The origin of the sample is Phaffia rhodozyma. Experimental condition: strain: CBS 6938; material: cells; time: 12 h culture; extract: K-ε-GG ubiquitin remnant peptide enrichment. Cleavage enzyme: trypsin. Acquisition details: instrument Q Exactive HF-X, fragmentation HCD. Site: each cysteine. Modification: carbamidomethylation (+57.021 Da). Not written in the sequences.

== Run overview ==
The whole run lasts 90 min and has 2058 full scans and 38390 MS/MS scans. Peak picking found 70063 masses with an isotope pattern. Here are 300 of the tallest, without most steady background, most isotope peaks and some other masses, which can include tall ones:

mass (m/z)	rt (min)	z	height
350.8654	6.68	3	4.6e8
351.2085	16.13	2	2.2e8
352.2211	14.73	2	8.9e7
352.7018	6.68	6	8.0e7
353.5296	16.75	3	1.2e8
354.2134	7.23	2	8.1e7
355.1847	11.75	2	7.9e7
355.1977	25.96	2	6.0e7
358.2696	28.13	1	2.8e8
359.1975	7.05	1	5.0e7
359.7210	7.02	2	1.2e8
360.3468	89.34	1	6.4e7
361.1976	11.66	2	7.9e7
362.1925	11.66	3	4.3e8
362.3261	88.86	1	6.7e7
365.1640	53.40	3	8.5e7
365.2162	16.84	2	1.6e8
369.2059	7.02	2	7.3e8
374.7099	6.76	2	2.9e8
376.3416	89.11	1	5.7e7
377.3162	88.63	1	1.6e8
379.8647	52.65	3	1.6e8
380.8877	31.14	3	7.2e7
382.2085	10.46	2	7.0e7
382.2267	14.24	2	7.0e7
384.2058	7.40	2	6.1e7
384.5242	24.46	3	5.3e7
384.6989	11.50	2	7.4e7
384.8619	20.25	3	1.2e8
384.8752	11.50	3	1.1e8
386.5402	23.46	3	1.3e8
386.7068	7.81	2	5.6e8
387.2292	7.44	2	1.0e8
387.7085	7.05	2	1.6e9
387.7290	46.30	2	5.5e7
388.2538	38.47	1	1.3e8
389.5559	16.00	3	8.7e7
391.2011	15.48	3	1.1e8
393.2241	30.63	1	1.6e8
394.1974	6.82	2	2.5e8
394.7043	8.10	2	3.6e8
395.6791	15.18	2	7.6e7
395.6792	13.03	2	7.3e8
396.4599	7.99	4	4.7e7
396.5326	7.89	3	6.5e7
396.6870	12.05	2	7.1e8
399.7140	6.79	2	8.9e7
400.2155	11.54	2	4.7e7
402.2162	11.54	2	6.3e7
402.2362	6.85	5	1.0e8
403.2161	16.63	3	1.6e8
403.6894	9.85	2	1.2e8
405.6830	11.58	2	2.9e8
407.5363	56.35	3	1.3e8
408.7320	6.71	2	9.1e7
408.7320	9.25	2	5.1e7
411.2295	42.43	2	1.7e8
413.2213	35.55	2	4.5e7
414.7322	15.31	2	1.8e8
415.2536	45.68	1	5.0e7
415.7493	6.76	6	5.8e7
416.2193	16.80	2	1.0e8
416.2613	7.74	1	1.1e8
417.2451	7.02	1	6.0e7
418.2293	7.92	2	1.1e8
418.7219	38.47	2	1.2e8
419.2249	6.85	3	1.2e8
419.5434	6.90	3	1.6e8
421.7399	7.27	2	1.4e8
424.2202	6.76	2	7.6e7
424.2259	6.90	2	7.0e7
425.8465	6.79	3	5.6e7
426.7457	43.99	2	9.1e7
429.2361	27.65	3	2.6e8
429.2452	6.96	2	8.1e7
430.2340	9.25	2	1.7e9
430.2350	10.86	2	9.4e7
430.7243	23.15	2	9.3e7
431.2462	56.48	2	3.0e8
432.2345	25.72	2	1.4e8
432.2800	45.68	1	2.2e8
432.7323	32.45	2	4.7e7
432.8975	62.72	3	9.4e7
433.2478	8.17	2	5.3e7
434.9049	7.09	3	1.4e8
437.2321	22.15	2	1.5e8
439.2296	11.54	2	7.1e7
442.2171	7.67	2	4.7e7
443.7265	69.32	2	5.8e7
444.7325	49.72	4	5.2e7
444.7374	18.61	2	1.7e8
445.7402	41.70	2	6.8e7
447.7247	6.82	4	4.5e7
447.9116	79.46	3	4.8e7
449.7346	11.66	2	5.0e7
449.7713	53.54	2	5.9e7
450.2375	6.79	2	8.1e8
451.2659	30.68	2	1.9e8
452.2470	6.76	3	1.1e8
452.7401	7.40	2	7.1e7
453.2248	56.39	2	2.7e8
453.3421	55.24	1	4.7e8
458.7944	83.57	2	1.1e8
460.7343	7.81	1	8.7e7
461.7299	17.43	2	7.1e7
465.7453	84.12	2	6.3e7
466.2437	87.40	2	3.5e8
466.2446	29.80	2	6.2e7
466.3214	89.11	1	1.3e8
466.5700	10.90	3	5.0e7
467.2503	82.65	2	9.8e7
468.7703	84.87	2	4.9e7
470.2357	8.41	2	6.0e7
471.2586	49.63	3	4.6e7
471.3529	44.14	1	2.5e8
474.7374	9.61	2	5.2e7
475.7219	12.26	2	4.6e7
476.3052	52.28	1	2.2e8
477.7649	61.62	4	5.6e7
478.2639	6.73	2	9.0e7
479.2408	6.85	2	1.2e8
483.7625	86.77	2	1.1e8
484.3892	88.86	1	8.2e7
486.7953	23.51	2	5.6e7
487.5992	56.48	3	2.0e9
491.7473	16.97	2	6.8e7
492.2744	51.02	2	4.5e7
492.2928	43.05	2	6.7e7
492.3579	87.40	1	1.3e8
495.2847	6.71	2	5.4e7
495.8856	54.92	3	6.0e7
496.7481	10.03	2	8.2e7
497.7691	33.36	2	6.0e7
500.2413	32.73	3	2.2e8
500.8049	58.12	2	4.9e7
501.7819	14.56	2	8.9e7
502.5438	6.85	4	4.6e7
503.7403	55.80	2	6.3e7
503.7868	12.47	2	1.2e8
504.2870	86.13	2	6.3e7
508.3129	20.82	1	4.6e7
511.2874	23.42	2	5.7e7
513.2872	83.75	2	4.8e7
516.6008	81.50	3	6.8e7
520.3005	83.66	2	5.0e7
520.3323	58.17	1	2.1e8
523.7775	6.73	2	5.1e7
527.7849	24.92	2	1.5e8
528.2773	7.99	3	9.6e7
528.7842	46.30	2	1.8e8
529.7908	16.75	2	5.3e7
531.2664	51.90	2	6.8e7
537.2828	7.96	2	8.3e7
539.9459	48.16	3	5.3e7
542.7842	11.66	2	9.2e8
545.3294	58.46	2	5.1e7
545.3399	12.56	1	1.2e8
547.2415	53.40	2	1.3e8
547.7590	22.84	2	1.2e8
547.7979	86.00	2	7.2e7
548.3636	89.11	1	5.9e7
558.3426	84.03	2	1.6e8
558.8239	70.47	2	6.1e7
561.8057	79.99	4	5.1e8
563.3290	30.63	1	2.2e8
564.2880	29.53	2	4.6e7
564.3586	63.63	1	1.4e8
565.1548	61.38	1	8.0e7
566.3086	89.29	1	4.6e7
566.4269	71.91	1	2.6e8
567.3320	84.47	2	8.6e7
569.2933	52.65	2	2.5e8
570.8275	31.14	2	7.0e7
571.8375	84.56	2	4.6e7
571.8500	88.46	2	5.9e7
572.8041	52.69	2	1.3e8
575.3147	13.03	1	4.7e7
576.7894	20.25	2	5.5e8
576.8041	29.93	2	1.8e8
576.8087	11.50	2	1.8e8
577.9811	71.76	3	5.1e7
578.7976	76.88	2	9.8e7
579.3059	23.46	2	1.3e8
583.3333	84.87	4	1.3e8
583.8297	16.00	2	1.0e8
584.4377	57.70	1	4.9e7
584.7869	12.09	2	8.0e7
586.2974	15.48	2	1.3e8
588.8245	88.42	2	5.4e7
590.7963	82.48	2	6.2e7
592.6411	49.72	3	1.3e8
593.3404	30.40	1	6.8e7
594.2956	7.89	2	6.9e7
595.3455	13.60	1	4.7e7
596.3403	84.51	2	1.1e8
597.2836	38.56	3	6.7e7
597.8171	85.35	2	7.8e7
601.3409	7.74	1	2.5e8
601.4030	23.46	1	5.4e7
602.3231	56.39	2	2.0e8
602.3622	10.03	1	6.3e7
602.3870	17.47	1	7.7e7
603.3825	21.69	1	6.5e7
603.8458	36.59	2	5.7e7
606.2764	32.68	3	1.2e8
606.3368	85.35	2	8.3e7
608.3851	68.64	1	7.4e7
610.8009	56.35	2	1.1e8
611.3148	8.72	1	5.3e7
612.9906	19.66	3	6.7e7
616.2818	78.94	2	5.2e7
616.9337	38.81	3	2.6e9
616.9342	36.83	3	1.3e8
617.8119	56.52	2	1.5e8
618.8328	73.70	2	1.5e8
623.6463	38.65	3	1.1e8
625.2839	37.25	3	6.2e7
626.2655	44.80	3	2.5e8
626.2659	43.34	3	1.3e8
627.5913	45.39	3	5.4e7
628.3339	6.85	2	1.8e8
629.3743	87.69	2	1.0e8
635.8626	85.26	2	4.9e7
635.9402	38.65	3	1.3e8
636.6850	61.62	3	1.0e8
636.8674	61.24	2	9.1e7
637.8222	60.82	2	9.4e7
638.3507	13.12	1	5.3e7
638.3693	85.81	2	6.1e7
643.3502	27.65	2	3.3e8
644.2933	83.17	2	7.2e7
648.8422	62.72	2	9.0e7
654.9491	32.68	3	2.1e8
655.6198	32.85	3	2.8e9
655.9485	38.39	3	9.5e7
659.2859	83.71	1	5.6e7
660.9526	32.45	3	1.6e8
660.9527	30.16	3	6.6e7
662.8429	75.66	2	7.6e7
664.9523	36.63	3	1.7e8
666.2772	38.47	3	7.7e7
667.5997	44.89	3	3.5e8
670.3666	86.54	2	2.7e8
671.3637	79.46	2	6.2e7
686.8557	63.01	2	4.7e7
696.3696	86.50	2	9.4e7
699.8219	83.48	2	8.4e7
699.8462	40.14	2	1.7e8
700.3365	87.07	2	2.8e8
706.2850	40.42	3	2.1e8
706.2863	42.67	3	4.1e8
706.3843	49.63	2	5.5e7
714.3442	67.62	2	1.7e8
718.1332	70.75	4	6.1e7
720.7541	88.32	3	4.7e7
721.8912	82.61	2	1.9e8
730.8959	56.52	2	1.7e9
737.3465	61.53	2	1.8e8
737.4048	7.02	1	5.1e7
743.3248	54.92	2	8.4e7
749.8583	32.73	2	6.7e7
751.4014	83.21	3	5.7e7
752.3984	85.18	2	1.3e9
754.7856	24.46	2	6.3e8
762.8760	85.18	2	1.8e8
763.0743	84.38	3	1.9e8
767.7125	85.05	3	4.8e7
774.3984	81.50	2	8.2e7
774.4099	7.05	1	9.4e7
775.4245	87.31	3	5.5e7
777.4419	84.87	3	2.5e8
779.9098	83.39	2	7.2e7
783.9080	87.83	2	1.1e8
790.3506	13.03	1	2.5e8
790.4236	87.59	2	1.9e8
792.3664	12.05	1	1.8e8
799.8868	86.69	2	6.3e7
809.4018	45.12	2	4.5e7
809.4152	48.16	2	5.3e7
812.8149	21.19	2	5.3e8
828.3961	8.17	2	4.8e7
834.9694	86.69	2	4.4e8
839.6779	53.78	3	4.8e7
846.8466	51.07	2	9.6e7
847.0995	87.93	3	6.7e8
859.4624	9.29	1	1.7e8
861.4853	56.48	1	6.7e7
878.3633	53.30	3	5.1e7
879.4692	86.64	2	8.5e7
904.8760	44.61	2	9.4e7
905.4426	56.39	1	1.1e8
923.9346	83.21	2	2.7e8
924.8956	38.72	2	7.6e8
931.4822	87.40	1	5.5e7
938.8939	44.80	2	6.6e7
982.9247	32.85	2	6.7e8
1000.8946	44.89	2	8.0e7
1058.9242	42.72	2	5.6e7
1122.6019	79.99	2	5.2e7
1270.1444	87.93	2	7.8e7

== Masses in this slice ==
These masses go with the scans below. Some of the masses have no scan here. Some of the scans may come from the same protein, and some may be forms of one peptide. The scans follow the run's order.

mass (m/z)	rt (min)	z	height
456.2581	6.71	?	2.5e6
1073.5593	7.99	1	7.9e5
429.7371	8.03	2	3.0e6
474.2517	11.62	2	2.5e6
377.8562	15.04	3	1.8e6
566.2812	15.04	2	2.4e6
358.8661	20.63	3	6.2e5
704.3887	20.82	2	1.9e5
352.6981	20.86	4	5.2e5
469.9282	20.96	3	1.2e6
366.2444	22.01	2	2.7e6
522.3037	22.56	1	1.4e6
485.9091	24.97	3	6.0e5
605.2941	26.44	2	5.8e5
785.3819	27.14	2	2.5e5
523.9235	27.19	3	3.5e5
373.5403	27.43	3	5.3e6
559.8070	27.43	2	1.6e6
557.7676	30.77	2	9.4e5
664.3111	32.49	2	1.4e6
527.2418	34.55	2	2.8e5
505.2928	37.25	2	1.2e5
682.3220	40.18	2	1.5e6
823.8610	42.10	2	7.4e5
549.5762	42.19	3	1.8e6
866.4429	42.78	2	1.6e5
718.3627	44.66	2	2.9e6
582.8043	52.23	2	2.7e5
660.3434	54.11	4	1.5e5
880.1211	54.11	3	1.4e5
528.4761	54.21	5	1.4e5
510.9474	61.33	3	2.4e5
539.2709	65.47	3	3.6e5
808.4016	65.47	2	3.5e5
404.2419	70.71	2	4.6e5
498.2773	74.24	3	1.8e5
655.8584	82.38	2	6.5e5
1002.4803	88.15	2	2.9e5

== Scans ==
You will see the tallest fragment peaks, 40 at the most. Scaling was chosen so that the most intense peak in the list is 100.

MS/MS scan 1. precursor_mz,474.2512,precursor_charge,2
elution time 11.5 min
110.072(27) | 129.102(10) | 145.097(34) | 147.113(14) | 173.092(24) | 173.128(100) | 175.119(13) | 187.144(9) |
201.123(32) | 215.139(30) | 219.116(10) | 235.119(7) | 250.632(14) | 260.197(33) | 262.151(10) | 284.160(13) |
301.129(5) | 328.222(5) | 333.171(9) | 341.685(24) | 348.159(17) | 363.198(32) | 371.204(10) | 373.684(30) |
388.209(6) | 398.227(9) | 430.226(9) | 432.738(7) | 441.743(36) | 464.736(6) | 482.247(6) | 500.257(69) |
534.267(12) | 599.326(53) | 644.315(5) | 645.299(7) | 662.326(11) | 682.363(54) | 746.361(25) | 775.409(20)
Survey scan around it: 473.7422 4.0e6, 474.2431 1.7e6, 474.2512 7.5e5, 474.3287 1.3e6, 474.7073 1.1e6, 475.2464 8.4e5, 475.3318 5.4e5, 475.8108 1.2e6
Fragment annotation:
immonium H	110.072
y1-H2O	129.102
a2	145.097
y1	147.113
b2	173.092
y3	371.204
y6++	388.209
y4	534.267
y5-H2O	644.315
y5-NH3	645.299
y5	662.326
y6	775.409
Best candidate: TALQYHSK (prob. 0.99)

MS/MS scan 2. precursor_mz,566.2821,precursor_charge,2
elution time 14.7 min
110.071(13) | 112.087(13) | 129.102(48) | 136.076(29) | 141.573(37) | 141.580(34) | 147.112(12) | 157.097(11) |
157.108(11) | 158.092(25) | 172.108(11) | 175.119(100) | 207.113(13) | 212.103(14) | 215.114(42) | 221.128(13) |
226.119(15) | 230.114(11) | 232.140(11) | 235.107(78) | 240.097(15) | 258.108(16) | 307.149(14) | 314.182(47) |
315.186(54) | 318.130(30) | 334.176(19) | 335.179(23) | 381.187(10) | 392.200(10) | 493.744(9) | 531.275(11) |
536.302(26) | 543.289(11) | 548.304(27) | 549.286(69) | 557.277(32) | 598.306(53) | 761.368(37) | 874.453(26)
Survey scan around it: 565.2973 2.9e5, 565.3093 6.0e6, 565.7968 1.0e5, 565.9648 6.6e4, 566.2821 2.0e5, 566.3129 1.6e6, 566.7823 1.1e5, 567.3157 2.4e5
Fragment annotation:
immonium H	110.071
immonium R-NH3	112.087
immonium Y	136.076
y1-H2O	157.108
y1-NH3	158.092
y1	175.119
a2	230.114
b2-H2O	240.097
b2	258.108
int. LYG	334.176
y6++	381.187
precursor-H2O++	557.277
y5	598.306
y6	761.368
y7	874.453
Best candidate: QELYGTQHR (prob. 0.98)

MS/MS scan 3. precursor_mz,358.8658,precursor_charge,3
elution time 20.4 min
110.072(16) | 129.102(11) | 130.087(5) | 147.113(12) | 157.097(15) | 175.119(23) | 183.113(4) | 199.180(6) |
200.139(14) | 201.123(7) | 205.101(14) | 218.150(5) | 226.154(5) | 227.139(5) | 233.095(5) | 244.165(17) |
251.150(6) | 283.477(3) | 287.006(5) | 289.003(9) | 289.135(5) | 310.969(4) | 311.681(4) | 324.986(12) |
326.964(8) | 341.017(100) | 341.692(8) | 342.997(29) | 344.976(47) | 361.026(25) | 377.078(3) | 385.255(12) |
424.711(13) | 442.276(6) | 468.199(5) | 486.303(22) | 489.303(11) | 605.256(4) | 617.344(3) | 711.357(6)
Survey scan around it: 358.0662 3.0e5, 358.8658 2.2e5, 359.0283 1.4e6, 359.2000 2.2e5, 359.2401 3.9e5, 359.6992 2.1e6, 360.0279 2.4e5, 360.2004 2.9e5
Fragment annotation:
immonium H	110.072
y1-H2O	129.102
y1-NH3	130.087
y1	147.113
a2	199.180
y2-H2O	226.154
y2-NH3	227.139
y2	244.165
y7+++	283.477
y7++	424.711
y6	711.357
Best candidate: ILHGSWHPK (prob. 0.99)

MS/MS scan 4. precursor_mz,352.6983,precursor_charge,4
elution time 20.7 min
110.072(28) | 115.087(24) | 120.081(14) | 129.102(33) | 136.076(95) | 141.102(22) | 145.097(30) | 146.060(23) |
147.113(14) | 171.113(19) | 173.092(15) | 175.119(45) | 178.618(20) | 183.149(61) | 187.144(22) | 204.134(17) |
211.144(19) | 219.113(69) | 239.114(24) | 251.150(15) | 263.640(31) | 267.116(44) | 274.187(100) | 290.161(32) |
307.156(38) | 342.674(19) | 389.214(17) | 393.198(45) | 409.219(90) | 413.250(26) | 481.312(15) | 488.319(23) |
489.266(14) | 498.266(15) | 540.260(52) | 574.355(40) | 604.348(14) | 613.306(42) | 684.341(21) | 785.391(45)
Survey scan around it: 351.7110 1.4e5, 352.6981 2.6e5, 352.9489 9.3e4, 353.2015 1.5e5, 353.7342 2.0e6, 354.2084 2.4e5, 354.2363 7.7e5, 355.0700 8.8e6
Fragment annotation:
immonium H	110.072
b2	171.113
y1	175.119
y4++	263.640
y2	274.187
y5++	307.156
y6++	342.674
y3	389.214
y7++	393.198
b3	413.250
y9-H2O++	489.266
y9++	498.266
y5	613.306
y6	684.341
y7	785.391
Best candidate: LGK[+114.0429]PITASHDVR (prob. 0.99)

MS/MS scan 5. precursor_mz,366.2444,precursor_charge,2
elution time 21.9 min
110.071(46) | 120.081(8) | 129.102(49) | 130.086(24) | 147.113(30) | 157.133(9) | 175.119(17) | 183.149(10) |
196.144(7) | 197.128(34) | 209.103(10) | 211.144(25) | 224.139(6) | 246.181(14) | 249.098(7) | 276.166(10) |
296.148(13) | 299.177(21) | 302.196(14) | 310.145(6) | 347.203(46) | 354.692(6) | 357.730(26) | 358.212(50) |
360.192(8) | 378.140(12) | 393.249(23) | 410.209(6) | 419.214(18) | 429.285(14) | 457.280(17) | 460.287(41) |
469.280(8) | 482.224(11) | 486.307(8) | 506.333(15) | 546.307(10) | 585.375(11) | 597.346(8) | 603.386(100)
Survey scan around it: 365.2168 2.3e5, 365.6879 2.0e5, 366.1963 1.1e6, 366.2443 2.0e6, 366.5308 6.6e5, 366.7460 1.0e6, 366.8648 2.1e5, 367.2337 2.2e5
Fragment annotation: none made
Best candidate: unknown

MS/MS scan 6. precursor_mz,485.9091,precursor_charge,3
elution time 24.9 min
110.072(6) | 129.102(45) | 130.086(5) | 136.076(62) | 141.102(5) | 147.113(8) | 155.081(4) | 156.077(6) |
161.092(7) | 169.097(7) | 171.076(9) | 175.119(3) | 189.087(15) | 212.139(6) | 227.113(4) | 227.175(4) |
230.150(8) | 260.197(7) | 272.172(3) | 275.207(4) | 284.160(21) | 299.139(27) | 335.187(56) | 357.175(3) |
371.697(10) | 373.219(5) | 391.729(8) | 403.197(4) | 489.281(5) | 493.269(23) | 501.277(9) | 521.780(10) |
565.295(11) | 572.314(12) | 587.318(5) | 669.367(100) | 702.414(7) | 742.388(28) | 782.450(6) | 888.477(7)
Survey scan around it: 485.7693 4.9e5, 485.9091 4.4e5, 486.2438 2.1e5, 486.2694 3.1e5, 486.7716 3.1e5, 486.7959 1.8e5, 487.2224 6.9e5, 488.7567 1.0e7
Fragment annotation:
y1-H2O	129.102
y1-NH3	130.086
immonium Y	136.076
y1	147.113
y2	275.207
a2	299.139
int. QEV	357.175
y9++	493.269
y10++	521.780
y11++	565.295
y6	702.414
y8	888.477
Best candidate: YYSGPGEAQEVKK (prob. 0.99)
Apparently also in the isolation window: TSLPAQTPR/2 at m/z 485.77, with y1 175.119, b2 189.087, y2 272.172, y3 373.219, y4 501.277, y5 572.314, y6 669.367, y7 782.450

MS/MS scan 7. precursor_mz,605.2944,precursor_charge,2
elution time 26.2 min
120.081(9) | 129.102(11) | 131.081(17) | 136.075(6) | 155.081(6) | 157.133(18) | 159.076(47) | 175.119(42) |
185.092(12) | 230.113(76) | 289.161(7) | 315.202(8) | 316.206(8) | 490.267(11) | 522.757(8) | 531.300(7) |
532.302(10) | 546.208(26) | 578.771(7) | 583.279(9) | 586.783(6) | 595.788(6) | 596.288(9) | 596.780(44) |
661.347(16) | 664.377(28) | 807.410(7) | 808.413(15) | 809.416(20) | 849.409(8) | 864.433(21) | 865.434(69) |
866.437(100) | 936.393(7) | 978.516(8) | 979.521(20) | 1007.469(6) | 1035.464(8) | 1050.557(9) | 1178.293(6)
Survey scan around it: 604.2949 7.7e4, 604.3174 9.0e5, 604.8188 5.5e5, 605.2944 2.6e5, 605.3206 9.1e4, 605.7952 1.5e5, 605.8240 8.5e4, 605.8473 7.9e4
Fragment annotation:
immonium F	120.081
y1	175.119
b4	546.208
precursor-H2O++	596.288
precursor-NH3++	596.780
y6	664.377
b8	936.393
a9	1007.469
b9	1035.464
Best candidate: RCNDFATAVR (prob. 0.55)

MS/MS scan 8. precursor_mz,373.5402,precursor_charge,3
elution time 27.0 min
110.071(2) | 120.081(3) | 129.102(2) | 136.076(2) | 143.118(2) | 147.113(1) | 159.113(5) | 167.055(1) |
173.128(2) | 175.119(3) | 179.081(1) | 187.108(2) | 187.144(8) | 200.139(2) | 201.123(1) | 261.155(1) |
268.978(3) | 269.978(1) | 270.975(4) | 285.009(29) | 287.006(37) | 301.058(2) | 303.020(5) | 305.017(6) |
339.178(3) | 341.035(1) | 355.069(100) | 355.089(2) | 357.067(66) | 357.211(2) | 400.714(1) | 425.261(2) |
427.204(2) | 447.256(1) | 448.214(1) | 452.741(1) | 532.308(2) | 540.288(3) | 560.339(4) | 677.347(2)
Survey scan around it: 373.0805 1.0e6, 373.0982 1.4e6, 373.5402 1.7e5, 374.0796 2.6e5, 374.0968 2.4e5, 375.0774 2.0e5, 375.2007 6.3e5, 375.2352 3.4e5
Fragment annotation:
immonium H	110.071
y1	175.119
a2	187.144
y5++	339.178
y3	425.261
y7++	452.741
y4	540.288
y5	677.347
Best candidate: TINIHDHLR (prob. 0.90)

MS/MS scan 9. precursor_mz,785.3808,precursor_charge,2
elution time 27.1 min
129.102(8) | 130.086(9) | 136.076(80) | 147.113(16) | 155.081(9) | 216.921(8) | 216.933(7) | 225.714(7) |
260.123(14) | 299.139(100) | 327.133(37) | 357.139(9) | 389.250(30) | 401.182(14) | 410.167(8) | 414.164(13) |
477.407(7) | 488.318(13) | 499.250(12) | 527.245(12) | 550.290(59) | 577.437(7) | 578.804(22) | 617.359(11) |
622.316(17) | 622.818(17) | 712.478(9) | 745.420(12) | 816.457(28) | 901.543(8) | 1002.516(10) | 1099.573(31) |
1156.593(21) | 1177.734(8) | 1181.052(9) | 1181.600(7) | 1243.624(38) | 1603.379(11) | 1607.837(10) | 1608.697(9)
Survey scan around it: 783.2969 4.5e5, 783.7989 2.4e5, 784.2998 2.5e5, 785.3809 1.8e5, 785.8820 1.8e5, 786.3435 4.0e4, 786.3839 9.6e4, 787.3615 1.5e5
Relative to scan 6, this peptide measures about 114.04 Da heavier. The peaks in common include scan 6's y1. Shifted by that mass, divided by the ion's charge: that scan's y2 to 389.250, y6 to 816.457, y8 to 1002.516, y9++ to 550.290, y10++ to 578.804.
Fragment annotation:
y1-H2O	129.102
y1-NH3	130.086
immonium Y	136.076
y1	147.113
int. GP	155.081
a2	299.139
b2	327.133
y2	389.250
b3	414.164
y3	488.318
y9++	550.290
y10++	578.804
y4	617.359
y11++	622.316
y11++ isotope	622.818
y5	745.420
y6	816.457
y8	1002.516
y9	1099.573
y10	1156.593
y11	1243.624
Best candidate: YYSGPGEAQEVK[+114.0429]K (prob. 0.99)

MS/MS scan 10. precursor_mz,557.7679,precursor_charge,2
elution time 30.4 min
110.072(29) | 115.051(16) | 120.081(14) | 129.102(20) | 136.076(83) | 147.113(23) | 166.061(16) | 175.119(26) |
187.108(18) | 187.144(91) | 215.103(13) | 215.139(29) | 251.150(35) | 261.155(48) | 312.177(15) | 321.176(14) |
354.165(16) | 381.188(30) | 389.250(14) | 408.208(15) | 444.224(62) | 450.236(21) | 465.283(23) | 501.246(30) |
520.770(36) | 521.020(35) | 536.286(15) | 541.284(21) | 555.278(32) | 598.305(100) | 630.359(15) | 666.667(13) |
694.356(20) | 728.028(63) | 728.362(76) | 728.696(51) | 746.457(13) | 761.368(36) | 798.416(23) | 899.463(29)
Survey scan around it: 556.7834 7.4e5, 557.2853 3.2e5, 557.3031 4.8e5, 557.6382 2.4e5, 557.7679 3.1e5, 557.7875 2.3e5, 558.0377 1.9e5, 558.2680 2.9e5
Relative to scan 2, the neutral mass is about 17.03 Da lighter. The peaks in common include scan 2's y1, y5, y6 and y6++.
Fragment annotation:
immonium H	110.072
immonium Y	136.076
y1	175.119
y2	312.177
b3	354.165
y6++	381.188
y4	541.284
y5	598.305
y6	761.368
Best candidate: [-17.0265]-QELYGTQHR (prob. 0.99)

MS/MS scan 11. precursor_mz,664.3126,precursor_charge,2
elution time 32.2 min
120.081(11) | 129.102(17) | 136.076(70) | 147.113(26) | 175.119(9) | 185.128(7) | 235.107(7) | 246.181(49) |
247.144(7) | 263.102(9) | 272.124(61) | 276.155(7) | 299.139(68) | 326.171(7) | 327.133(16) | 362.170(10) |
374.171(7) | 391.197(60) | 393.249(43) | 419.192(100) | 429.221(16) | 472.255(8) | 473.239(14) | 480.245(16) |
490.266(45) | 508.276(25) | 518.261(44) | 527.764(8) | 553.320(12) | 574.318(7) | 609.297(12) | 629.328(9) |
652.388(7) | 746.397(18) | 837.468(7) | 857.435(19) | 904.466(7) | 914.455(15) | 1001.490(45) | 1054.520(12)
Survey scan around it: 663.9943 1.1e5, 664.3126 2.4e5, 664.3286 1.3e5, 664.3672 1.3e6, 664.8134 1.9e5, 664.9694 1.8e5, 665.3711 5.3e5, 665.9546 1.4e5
Relative to scan 6, this peptide measures about 128.09 Da lighter. The peaks in common include scan 6's y1. Moved by the same mass, divided by the ion's charge: that scan's y6 to 574.318 (y5 here), y9++ to 429.221 (y8++ here).
Fragment annotation:
y1-H2O	129.102
immonium Y	136.076
y1	147.113
y2	246.181
a2	299.139
b2	327.133
y8++	429.221
y5	574.318
y8	857.435
y9	914.455
y10	1001.490
Best candidate: YYSGPGEAQEVK (prob. 0.99)

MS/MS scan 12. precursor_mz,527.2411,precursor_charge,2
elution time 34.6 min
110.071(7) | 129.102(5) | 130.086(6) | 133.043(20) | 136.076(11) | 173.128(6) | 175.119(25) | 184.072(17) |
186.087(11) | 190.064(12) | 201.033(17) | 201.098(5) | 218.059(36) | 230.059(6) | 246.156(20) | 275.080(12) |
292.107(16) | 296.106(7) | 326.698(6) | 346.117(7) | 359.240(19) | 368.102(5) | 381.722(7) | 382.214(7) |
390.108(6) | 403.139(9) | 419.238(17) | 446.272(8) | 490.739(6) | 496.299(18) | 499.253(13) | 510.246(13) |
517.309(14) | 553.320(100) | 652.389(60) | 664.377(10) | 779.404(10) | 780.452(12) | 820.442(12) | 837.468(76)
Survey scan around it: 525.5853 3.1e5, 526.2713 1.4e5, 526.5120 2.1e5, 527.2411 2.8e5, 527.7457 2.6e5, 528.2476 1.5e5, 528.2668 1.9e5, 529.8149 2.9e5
Fragment annotation:
a1	133.043
y1	175.119
b2	275.080
b3	390.108
y4	446.272
y5	517.309
y6	664.377
y7	779.404
Best candidate: CNDFATAVR (prob. 0.99)

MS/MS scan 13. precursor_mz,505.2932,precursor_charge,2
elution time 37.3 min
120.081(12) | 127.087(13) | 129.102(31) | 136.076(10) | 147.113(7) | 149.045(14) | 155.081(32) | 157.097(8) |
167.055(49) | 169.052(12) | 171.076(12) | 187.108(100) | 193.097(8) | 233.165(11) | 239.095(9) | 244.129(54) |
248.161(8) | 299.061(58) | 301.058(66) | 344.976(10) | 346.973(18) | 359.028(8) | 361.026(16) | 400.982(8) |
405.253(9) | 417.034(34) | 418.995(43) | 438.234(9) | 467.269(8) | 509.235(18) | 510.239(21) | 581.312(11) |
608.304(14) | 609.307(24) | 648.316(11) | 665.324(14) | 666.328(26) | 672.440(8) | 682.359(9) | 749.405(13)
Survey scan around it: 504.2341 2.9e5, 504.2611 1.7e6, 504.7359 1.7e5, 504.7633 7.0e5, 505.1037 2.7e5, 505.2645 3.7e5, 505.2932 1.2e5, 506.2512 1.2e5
Fragment annotation:
y7++	405.253
y6	672.440
Best candidate: AEHLISIAR (prob. 0.90)

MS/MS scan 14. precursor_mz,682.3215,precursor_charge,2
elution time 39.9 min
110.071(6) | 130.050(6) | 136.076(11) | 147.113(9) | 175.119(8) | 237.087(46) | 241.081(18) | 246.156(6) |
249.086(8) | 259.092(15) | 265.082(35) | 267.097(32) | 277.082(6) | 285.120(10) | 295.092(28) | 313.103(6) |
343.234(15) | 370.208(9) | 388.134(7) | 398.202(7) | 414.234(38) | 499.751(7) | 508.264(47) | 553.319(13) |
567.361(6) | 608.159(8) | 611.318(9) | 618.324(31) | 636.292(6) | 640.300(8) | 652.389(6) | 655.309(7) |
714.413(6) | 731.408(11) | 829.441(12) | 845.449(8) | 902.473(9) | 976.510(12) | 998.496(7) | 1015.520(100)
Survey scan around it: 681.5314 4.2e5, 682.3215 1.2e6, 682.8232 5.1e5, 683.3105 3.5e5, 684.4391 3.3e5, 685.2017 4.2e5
Fragment annotation:
b1	130.050
y1	147.113
b2-H2O	241.081
b2	259.092
y3	343.234
b3	388.134
y4-H2O	567.361
y5	714.413
y6	829.441
y7	976.510
Best candidate: [+42.0106]-SEEFDEK[+114.0429]PVK (prob. 0.99)

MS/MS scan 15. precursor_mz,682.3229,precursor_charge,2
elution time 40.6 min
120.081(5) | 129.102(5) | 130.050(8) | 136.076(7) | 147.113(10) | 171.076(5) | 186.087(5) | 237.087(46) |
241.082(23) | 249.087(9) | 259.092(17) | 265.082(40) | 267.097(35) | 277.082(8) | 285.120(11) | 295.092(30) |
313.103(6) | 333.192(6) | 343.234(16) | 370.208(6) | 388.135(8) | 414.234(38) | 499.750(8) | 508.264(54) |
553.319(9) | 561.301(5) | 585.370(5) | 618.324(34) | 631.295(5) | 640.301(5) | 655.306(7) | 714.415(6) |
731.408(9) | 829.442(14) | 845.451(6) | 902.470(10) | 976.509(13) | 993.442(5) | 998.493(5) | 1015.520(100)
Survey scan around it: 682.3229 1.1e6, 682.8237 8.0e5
Same precursor as scan 14. Shared peaks include scan 14's b1, b2, b3, y1, y3, y5, y6 and y7.
Fragment annotation:
immonium F	120.081
y1-H2O	129.102
b1	130.050
y1	147.113
b2-H2O	241.082
b2	259.092
y3	343.234
b3	388.135
y4	585.370
y5	714.415
y6	829.442
y7	976.509
Best candidate: [+42.0106]-SEEFDEK[+114.0429]PVK (prob. 0.99)

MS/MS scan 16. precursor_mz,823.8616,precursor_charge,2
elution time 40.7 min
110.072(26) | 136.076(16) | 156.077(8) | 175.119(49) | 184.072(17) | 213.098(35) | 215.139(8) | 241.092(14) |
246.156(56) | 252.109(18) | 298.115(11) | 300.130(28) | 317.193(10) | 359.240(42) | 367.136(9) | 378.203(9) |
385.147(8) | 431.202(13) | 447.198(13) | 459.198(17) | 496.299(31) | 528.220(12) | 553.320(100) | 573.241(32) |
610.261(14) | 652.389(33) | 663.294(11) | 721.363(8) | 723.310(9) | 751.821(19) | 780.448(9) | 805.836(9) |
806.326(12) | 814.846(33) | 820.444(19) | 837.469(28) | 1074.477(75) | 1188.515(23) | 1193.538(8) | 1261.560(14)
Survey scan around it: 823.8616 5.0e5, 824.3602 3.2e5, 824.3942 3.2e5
Fragment annotation:
immonium H	110.072
immonium Y	136.076
y1	175.119
y2	246.156
y3	317.193
a4	431.202
b4	459.198
b5	573.241
y12++	663.294
y10	1074.477
y11	1188.515
Best candidate: TGYHNPCGGWAEAAR (prob. 0.90)

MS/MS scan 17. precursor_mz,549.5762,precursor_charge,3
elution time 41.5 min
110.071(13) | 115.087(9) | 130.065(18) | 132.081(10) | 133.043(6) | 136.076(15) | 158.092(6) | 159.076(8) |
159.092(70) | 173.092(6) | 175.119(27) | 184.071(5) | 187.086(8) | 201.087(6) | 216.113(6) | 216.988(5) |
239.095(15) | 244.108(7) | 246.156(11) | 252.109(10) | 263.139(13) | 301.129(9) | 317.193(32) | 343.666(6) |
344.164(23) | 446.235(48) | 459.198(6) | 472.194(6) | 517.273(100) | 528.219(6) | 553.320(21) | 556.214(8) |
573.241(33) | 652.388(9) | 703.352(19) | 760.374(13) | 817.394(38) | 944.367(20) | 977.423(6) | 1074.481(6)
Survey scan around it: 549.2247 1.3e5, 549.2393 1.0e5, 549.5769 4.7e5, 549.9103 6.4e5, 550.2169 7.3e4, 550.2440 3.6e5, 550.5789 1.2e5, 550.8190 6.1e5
Same neutral mass as scan 16, at another charge. Recurring here: scan 16's b4, b5, y1, y2, y3 and y10.
Fragment annotation:
immonium H	110.071
immonium C(cam)	133.043
immonium Y	136.076
y1-NH3	158.092
b2	159.076
immonium W	159.092
int. AE-CO	173.092
y1	175.119
int. AE	201.087
int. GW-CO	216.113
int. GW	244.108
y2	246.156
int. HN	252.109
int. YH	301.129
y3	317.193
y6-NH3++	343.666
y4	446.235
b4	459.198
int. GYHN	472.194
y5	517.273
b5-NH3	556.214
b5	573.241
y6	703.352
y7	760.374
y8	817.394
b9	944.367
y9	977.423
y10	1074.481
Best candidate: TGYHNPCGGWAEAAR (prob. 0.99)

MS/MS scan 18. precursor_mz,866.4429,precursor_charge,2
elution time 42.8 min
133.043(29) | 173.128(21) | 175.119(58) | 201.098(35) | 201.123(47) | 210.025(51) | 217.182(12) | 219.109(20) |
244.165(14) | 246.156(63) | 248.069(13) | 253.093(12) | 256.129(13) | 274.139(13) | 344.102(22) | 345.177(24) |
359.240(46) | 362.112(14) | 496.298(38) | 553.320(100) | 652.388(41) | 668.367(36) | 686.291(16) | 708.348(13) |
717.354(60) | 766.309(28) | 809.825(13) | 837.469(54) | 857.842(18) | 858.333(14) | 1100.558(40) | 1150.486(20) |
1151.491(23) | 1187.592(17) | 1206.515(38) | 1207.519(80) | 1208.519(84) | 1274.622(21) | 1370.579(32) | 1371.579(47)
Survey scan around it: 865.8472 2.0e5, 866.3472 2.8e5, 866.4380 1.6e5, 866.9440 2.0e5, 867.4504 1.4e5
Fragment annotation:
b3-H2O	256.129
b3	274.139
b4	345.177
y12	1100.558
y13	1187.592
y14	1274.622
Best candidate: SSVALSSPSSSSPSPAGVK (prob. 0.90)

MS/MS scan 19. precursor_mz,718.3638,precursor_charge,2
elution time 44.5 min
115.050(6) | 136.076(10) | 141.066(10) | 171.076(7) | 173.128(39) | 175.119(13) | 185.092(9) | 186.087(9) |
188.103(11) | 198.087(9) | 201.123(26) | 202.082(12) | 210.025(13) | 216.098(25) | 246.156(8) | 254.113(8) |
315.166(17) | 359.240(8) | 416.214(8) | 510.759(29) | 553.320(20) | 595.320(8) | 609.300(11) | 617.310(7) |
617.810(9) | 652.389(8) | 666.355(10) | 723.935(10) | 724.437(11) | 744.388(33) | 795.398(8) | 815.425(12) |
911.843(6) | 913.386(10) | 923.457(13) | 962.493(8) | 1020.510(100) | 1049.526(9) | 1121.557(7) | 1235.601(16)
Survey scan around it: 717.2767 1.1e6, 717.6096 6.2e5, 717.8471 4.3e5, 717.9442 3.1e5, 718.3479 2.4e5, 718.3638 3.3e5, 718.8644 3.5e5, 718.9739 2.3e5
Fragment annotation:
immonium Y	136.076
a2	173.128
y1	175.119
int. NT-CO	188.103
int. NT-H2O	198.087
b2	201.123
int. NT	216.098
b3	315.166
b4	416.214
y10++	510.759
y5	595.320
y12-H2O++	609.300
y6	666.355
y7	795.398
y9	923.457
y10	1020.510
y11	1121.557
y12	1235.601
Best candidate: TVNTPGAEAGYISR (prob. 0.99)
Apparently also in the isolation window: SNPSSFAPSVGEGAK/2 at m/z 717.85, with b2 202.082, y8 744.388, y9 815.425, y10 962.493, y11 1049.526

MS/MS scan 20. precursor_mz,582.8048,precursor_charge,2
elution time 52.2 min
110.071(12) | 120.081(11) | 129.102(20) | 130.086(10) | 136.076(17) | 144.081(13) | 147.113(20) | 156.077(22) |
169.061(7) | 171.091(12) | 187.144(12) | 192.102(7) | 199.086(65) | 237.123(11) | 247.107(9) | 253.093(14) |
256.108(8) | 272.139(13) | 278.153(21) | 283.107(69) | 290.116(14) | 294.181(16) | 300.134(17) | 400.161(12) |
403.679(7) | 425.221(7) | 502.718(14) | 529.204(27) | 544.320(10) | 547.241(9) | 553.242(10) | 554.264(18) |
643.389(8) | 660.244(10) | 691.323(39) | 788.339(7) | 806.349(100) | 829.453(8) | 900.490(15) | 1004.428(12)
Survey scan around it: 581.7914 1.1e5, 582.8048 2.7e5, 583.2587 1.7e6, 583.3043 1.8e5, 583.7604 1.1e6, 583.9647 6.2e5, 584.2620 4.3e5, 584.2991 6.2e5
Fragment annotation:
immonium Y	136.076
a2	237.123
b2-H2O	247.107
y6	544.320
y7	643.389
y9	829.453
y10	900.490
Best candidate: YTAGEVAGAIGR (prob. 0.90)

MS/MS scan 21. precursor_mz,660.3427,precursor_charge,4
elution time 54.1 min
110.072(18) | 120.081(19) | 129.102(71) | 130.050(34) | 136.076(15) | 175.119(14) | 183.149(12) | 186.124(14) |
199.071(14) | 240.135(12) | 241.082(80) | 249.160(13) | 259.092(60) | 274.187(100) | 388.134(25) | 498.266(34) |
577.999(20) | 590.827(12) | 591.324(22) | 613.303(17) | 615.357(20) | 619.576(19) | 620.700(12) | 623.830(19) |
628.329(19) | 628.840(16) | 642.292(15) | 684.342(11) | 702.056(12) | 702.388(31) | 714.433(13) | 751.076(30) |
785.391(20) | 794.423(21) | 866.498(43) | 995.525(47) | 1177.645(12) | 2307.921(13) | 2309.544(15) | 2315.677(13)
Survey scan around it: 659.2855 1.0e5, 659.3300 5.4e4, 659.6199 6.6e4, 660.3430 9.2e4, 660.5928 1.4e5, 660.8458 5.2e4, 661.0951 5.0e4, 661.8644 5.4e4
Compared with scan 15, this peptide measures about 1274.71 Da heavier. Shared peaks include scan 15's b1, b2 and b3.
Fragment annotation:
immonium H	110.072
immonium F	120.081
b1	130.050
y1	175.119
int. GK	186.124
b2-H2O	241.082
b2	259.092
y2	274.187
b3	388.134
y9++	498.266
y15+++	577.999
y11++	590.827
y5	613.303
y16+++	620.700
y6	684.342
y18+++	702.056
y19+++	751.076
y7	785.391
y15++	866.498
y9	995.525
Best candidate: [+42.0106]-SEEFDEKPVK[+114.0429]LGKPITASHDVR (prob. 0.90)

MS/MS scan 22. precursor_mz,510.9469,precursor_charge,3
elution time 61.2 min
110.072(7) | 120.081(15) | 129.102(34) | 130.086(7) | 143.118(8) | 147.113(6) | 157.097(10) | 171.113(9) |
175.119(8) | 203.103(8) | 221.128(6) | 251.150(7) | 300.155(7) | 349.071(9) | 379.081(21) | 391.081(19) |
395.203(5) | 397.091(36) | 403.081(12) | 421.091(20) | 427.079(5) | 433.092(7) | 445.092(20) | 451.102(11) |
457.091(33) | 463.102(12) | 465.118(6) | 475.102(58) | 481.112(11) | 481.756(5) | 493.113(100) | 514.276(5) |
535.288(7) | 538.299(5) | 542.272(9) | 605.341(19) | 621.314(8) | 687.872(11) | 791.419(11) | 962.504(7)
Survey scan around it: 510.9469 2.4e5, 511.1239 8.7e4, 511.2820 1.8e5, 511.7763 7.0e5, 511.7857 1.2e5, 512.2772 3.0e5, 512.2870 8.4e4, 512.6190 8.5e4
Fragment annotation:
a2	129.102
b2	157.097
y1	175.119
y9++	481.756
y10++	538.299
y5	605.341
y13++	687.872
y9	962.504
Best candidate: GVGLELGGKDPAYVR (prob. 0.90)

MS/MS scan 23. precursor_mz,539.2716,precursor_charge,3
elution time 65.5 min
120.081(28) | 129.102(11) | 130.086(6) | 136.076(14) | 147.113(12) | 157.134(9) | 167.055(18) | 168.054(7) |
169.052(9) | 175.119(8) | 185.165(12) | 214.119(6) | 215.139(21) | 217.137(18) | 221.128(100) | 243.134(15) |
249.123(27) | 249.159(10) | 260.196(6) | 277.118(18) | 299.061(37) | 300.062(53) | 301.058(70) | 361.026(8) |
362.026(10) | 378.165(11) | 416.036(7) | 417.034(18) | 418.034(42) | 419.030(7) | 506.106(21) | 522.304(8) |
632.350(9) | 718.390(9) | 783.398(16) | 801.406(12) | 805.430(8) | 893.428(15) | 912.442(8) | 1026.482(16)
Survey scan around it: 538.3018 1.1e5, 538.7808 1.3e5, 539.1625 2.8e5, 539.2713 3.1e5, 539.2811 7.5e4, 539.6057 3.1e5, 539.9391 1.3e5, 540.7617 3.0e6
Fragment annotation:
immonium F	120.081
y1-H2O	129.102
y1-NH3	130.086
y1	147.113
a2	221.128
b2	249.123
y2	260.196
b3	378.165
y7	783.398
y8	912.442
y9	1026.482
Best candidate: TFELVNEGDDHVIK (prob. 0.99)

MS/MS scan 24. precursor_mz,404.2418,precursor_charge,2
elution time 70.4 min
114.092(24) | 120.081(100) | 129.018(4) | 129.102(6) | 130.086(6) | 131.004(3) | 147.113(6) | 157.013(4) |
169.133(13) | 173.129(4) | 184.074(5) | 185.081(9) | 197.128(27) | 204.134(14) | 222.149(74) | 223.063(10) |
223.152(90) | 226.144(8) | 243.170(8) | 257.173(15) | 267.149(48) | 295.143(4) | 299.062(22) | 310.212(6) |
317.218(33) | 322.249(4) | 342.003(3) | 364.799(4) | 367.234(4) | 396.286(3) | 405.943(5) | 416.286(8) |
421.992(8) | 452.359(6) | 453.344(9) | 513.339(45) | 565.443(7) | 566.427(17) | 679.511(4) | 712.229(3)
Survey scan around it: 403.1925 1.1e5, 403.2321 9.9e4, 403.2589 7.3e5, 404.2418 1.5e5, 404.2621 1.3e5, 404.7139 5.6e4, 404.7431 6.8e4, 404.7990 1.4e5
Fragment annotation:
immonium F	120.081
y1-H2O	129.102
y1-NH3	130.086
y1	147.113
int. PV-CO	169.133
int. PV	197.128
y2	204.134
y5++	257.173
a2	267.149
b2	295.143
int. PVI	310.212
y3	317.218
int. PVIG	367.234
y4	416.286
y5	513.339
Best candidate: FFPVIGK (prob. 0.98)

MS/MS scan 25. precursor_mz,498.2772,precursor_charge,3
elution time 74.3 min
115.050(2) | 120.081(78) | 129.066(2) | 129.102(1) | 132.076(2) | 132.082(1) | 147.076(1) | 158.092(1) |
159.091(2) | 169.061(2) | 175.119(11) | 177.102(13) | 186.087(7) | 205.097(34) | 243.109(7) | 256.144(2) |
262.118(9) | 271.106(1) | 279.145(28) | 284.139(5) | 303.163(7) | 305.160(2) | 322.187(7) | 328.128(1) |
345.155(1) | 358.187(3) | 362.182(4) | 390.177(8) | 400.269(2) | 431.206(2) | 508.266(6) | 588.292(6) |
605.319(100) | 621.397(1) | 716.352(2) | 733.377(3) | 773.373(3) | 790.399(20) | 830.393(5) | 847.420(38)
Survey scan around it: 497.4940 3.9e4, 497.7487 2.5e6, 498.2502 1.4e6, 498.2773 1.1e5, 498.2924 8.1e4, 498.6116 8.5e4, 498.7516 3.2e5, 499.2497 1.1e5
Fragment annotation:
immonium F	120.081
y1-H2O	129.102
Best candidate: VERPAQFELYLK (prob. 0.60); NFIHRSLRFFR (prob. 0.05)
More than one peptide fits the precursor and some of the fragments.
Apparently also in the isolation window: FGGQPWFR/2 at m/z 497.75, with y1 175.119, b2 205.097, b3 262.118, y2 322.187, b4 390.177, y3 508.266, y4 605.319, y5 733.377, y6 790.399, y7 847.420

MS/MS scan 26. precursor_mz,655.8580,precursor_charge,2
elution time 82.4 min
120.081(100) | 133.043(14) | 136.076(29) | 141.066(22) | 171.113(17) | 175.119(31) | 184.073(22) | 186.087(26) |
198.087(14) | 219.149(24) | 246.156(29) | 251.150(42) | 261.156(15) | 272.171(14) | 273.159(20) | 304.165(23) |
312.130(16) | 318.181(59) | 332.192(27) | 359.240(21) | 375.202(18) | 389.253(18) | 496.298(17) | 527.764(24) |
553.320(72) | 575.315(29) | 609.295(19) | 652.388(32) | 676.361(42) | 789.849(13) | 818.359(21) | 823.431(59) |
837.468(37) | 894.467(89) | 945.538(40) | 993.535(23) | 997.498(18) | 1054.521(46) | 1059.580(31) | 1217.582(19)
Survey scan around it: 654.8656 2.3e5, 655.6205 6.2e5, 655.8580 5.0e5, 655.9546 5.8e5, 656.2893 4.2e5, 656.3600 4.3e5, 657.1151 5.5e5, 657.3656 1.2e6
Fragment annotation:
immonium F	120.081
b2	171.113
y3	261.156
int. GFV	304.165
b3	318.181
y4	332.192
int. GFVA	375.202
y7	575.315
y8	676.361
y9	823.431
y10	894.467
y11	993.535
Best candidate: IGFVAFTGSVAGGK (prob. 0.99)
Apparently also in the isolation window: GGAGSGGGSCYGCGQVGHLAR/3 at m/z 655.62, with y1 175.119, b3 186.087, y2 246.156, y3 359.240, y4 496.298, y5 553.320, y6 652.388, y8 837.468, y9 997.498, y10 1054.521, y11 1217.582

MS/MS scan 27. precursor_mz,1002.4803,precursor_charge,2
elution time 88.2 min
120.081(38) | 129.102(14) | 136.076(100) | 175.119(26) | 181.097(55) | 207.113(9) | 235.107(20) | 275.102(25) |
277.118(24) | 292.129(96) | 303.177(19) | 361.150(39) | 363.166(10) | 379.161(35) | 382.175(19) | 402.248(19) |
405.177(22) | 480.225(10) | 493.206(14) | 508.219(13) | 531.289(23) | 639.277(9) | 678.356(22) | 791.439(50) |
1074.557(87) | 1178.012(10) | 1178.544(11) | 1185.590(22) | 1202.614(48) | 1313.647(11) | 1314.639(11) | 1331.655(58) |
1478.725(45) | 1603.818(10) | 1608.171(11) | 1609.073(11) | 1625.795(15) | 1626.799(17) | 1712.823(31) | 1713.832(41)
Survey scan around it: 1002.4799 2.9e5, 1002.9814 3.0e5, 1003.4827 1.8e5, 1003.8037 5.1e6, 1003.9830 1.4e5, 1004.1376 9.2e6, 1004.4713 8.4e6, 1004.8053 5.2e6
Fragment annotation:
immonium F	120.081
immonium Y	136.076
y1	175.119
int. SF-CO	207.113
int. SF	235.107
b2-NH3	275.102
int. FE	277.118
b2	292.129
y2	303.177
b3-H2O	361.150
int. QSF	363.166
b3	379.161
int. SFF	382.175
y3	402.248
int. FEQ	405.177
b4-H2O	508.219
y4	531.289
y5	678.356
y6	791.439
y9	1074.557
y10-NH3	1185.590
y10	1202.614
y11-H2O	1313.647
y11-NH3	1314.639
y11	1331.655
y12	1478.725
y13	1625.795
y13 isotope	1626.799
y14	1712.823
y14 isotope	1713.832
Best candidate: YQSFFEQAPDLFEVQR (prob. 0.99)

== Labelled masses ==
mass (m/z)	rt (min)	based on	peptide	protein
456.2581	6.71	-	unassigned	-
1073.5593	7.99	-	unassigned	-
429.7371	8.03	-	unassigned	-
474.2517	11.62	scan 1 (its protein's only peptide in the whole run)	TALQYHSK	Uncharacterized conserved protein (A0A0F7SYG5) (rests on one peptide)
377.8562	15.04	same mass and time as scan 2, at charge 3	QELYGTQHR	COX6
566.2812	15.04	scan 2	QELYGTQHR	COX6
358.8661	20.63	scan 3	ILHGSWHPK	Protein phosphatase PP2A regulatory subunit B (A0A0F7SIR7)
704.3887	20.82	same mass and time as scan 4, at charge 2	LGK[+114.0429]PITASHDVR	Amino-acid permease inda1 (A0A0F7SGX4)
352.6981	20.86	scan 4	LGK[+114.0429]PITASHDVR	Amino-acid permease inda1 (A0A0F7SGX4)
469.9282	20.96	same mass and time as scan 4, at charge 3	LGK[+114.0429]PITASHDVR	Amino-acid permease inda1 (A0A0F7SGX4)
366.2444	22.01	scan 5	unassigned	-
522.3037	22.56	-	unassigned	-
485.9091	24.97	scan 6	YYSGPGEAQEVKK	COX6
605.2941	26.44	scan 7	RCNDFATAVR (uncertain)	COX6, if the peptide is right
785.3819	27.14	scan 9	YYSGPGEAQEVK[+114.0429]K	COX6
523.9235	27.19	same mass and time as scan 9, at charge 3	YYSGPGEAQEVK[+114.0429]K	COX6
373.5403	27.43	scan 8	TINIHDHLR	Protein phosphatase PP2A regulatory subunit B (A0A0F7SIR7)
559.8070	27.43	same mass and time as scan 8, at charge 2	TINIHDHLR	Protein phosphatase PP2A regulatory subunit B (A0A0F7SIR7)
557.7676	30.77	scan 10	[-17.0265]-QELYGTQHR	COX6
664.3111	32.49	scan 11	YYSGPGEAQEVK	COX6
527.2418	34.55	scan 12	CNDFATAVR	COX6
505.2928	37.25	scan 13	AEHLISIAR	Succinate semialdehyde dehydrogenase (A0A0F7STL9)
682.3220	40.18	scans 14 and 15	[+42.0106]-SEEFDEK[+114.0429]PVK	Amino-acid permease inda1 (A0A0F7SGX4)
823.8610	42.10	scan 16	TGYHNPCGGWAEAAR	FAD-dependent oxidoreductase (A0A0F7SNN7)
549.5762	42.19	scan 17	TGYHNPCGGWAEAAR	FAD-dependent oxidoreductase (A0A0F7SNN7)
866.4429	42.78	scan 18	SSVALSSPSSSSPSPAGVK	Tetratricopeptide repeat-containing domain (A0A0F7SN25)
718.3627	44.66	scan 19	TVNTPGAEAGYISR	FAD-dependent oxidoreductase (A0A0F7SNN7)
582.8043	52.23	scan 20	YTAGEVAGAIGR	Succinate semialdehyde dehydrogenase (A0A0F7STL9)
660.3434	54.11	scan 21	[+42.0106]-SEEFDEKPVK[+114.0429]LGKPITASHDVR	Amino-acid permease inda1 (A0A0F7SGX4)
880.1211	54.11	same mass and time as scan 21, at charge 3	[+42.0106]-SEEFDEKPVK[+114.0429]LGKPITASHDVR	Amino-acid permease inda1 (A0A0F7SGX4)
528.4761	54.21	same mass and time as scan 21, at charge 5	[+42.0106]-SEEFDEKPVK[+114.0429]LGKPITASHDVR	Amino-acid permease inda1 (A0A0F7SGX4)
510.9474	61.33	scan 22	GVGLELGGKDPAYVR	Succinate semialdehyde dehydrogenase (A0A0F7STL9)
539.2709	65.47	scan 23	TFELVNEGDDHVIK	Tetratricopeptide repeat-containing domain (A0A0F7SN25)
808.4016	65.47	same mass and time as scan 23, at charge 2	TFELVNEGDDHVIK	Tetratricopeptide repeat-containing domain (A0A0F7SN25)
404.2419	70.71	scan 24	FFPVIGK	FAD-dependent oxidoreductase (A0A0F7SNN7)
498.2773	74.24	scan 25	VERPAQFELYLK (uncertain)	COX6, if the peptide is right
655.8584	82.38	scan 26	IGFVAFTGSVAGGK	Succinate semialdehyde dehydrogenase (A0A0F7STL9)
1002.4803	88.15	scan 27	YQSFFEQAPDLFEVQR	COX6

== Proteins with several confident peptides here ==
- Scans 2, 6, 9, 10, 11, 12 and 27: 5 peptides of Cytochrome c oxidase subunit 6, mitochondrial (COX6, A0A0F7SWQ9, Phaffia rhodozyma). These scans cover residues 52-67, 94-102, 137-145 and 148-160 of its 160 residues. Scans 7 and 25 may belong here too.
- Scans 3 and 8: 2 peptides of Protein phosphatase PP2A regulatory subunit B (A0A0F7SIR7, Phaffia rhodozyma). These scans cover residues 332-340 and 426-434 of its 454 residues.
- Scans 4, 14, 15 and 21: 3 peptides of Amino-acid permease inda1 (A0A0F7SGX4, Phaffia rhodozyma). These scans cover residues 2-23 of its 597 residues.
- Scans 13, 20, 22 and 26: 4 peptides of Succinate semialdehyde dehydrogenase (A0A0F7STL9, Phaffia rhodozyma). These scans cover residues 78-98, 199-212 and 226-240 of its 467 residues.
- Scans 16, 17, 19 and 24: 3 peptides of FAD-dependent oxidoreductase (A0A0F7SNN7, Phaffia rhodozyma). These scans cover residues 145-159, 298-311 and 373-379 of its 445 residues.
- Scans 18 and 23: 2 peptides of Tetratricopeptide repeat-containing domain (A0A0F7SN25, Phaffia rhodozyma). These scans cover residues 381-394 and 1091-1109 of its 1365 residues.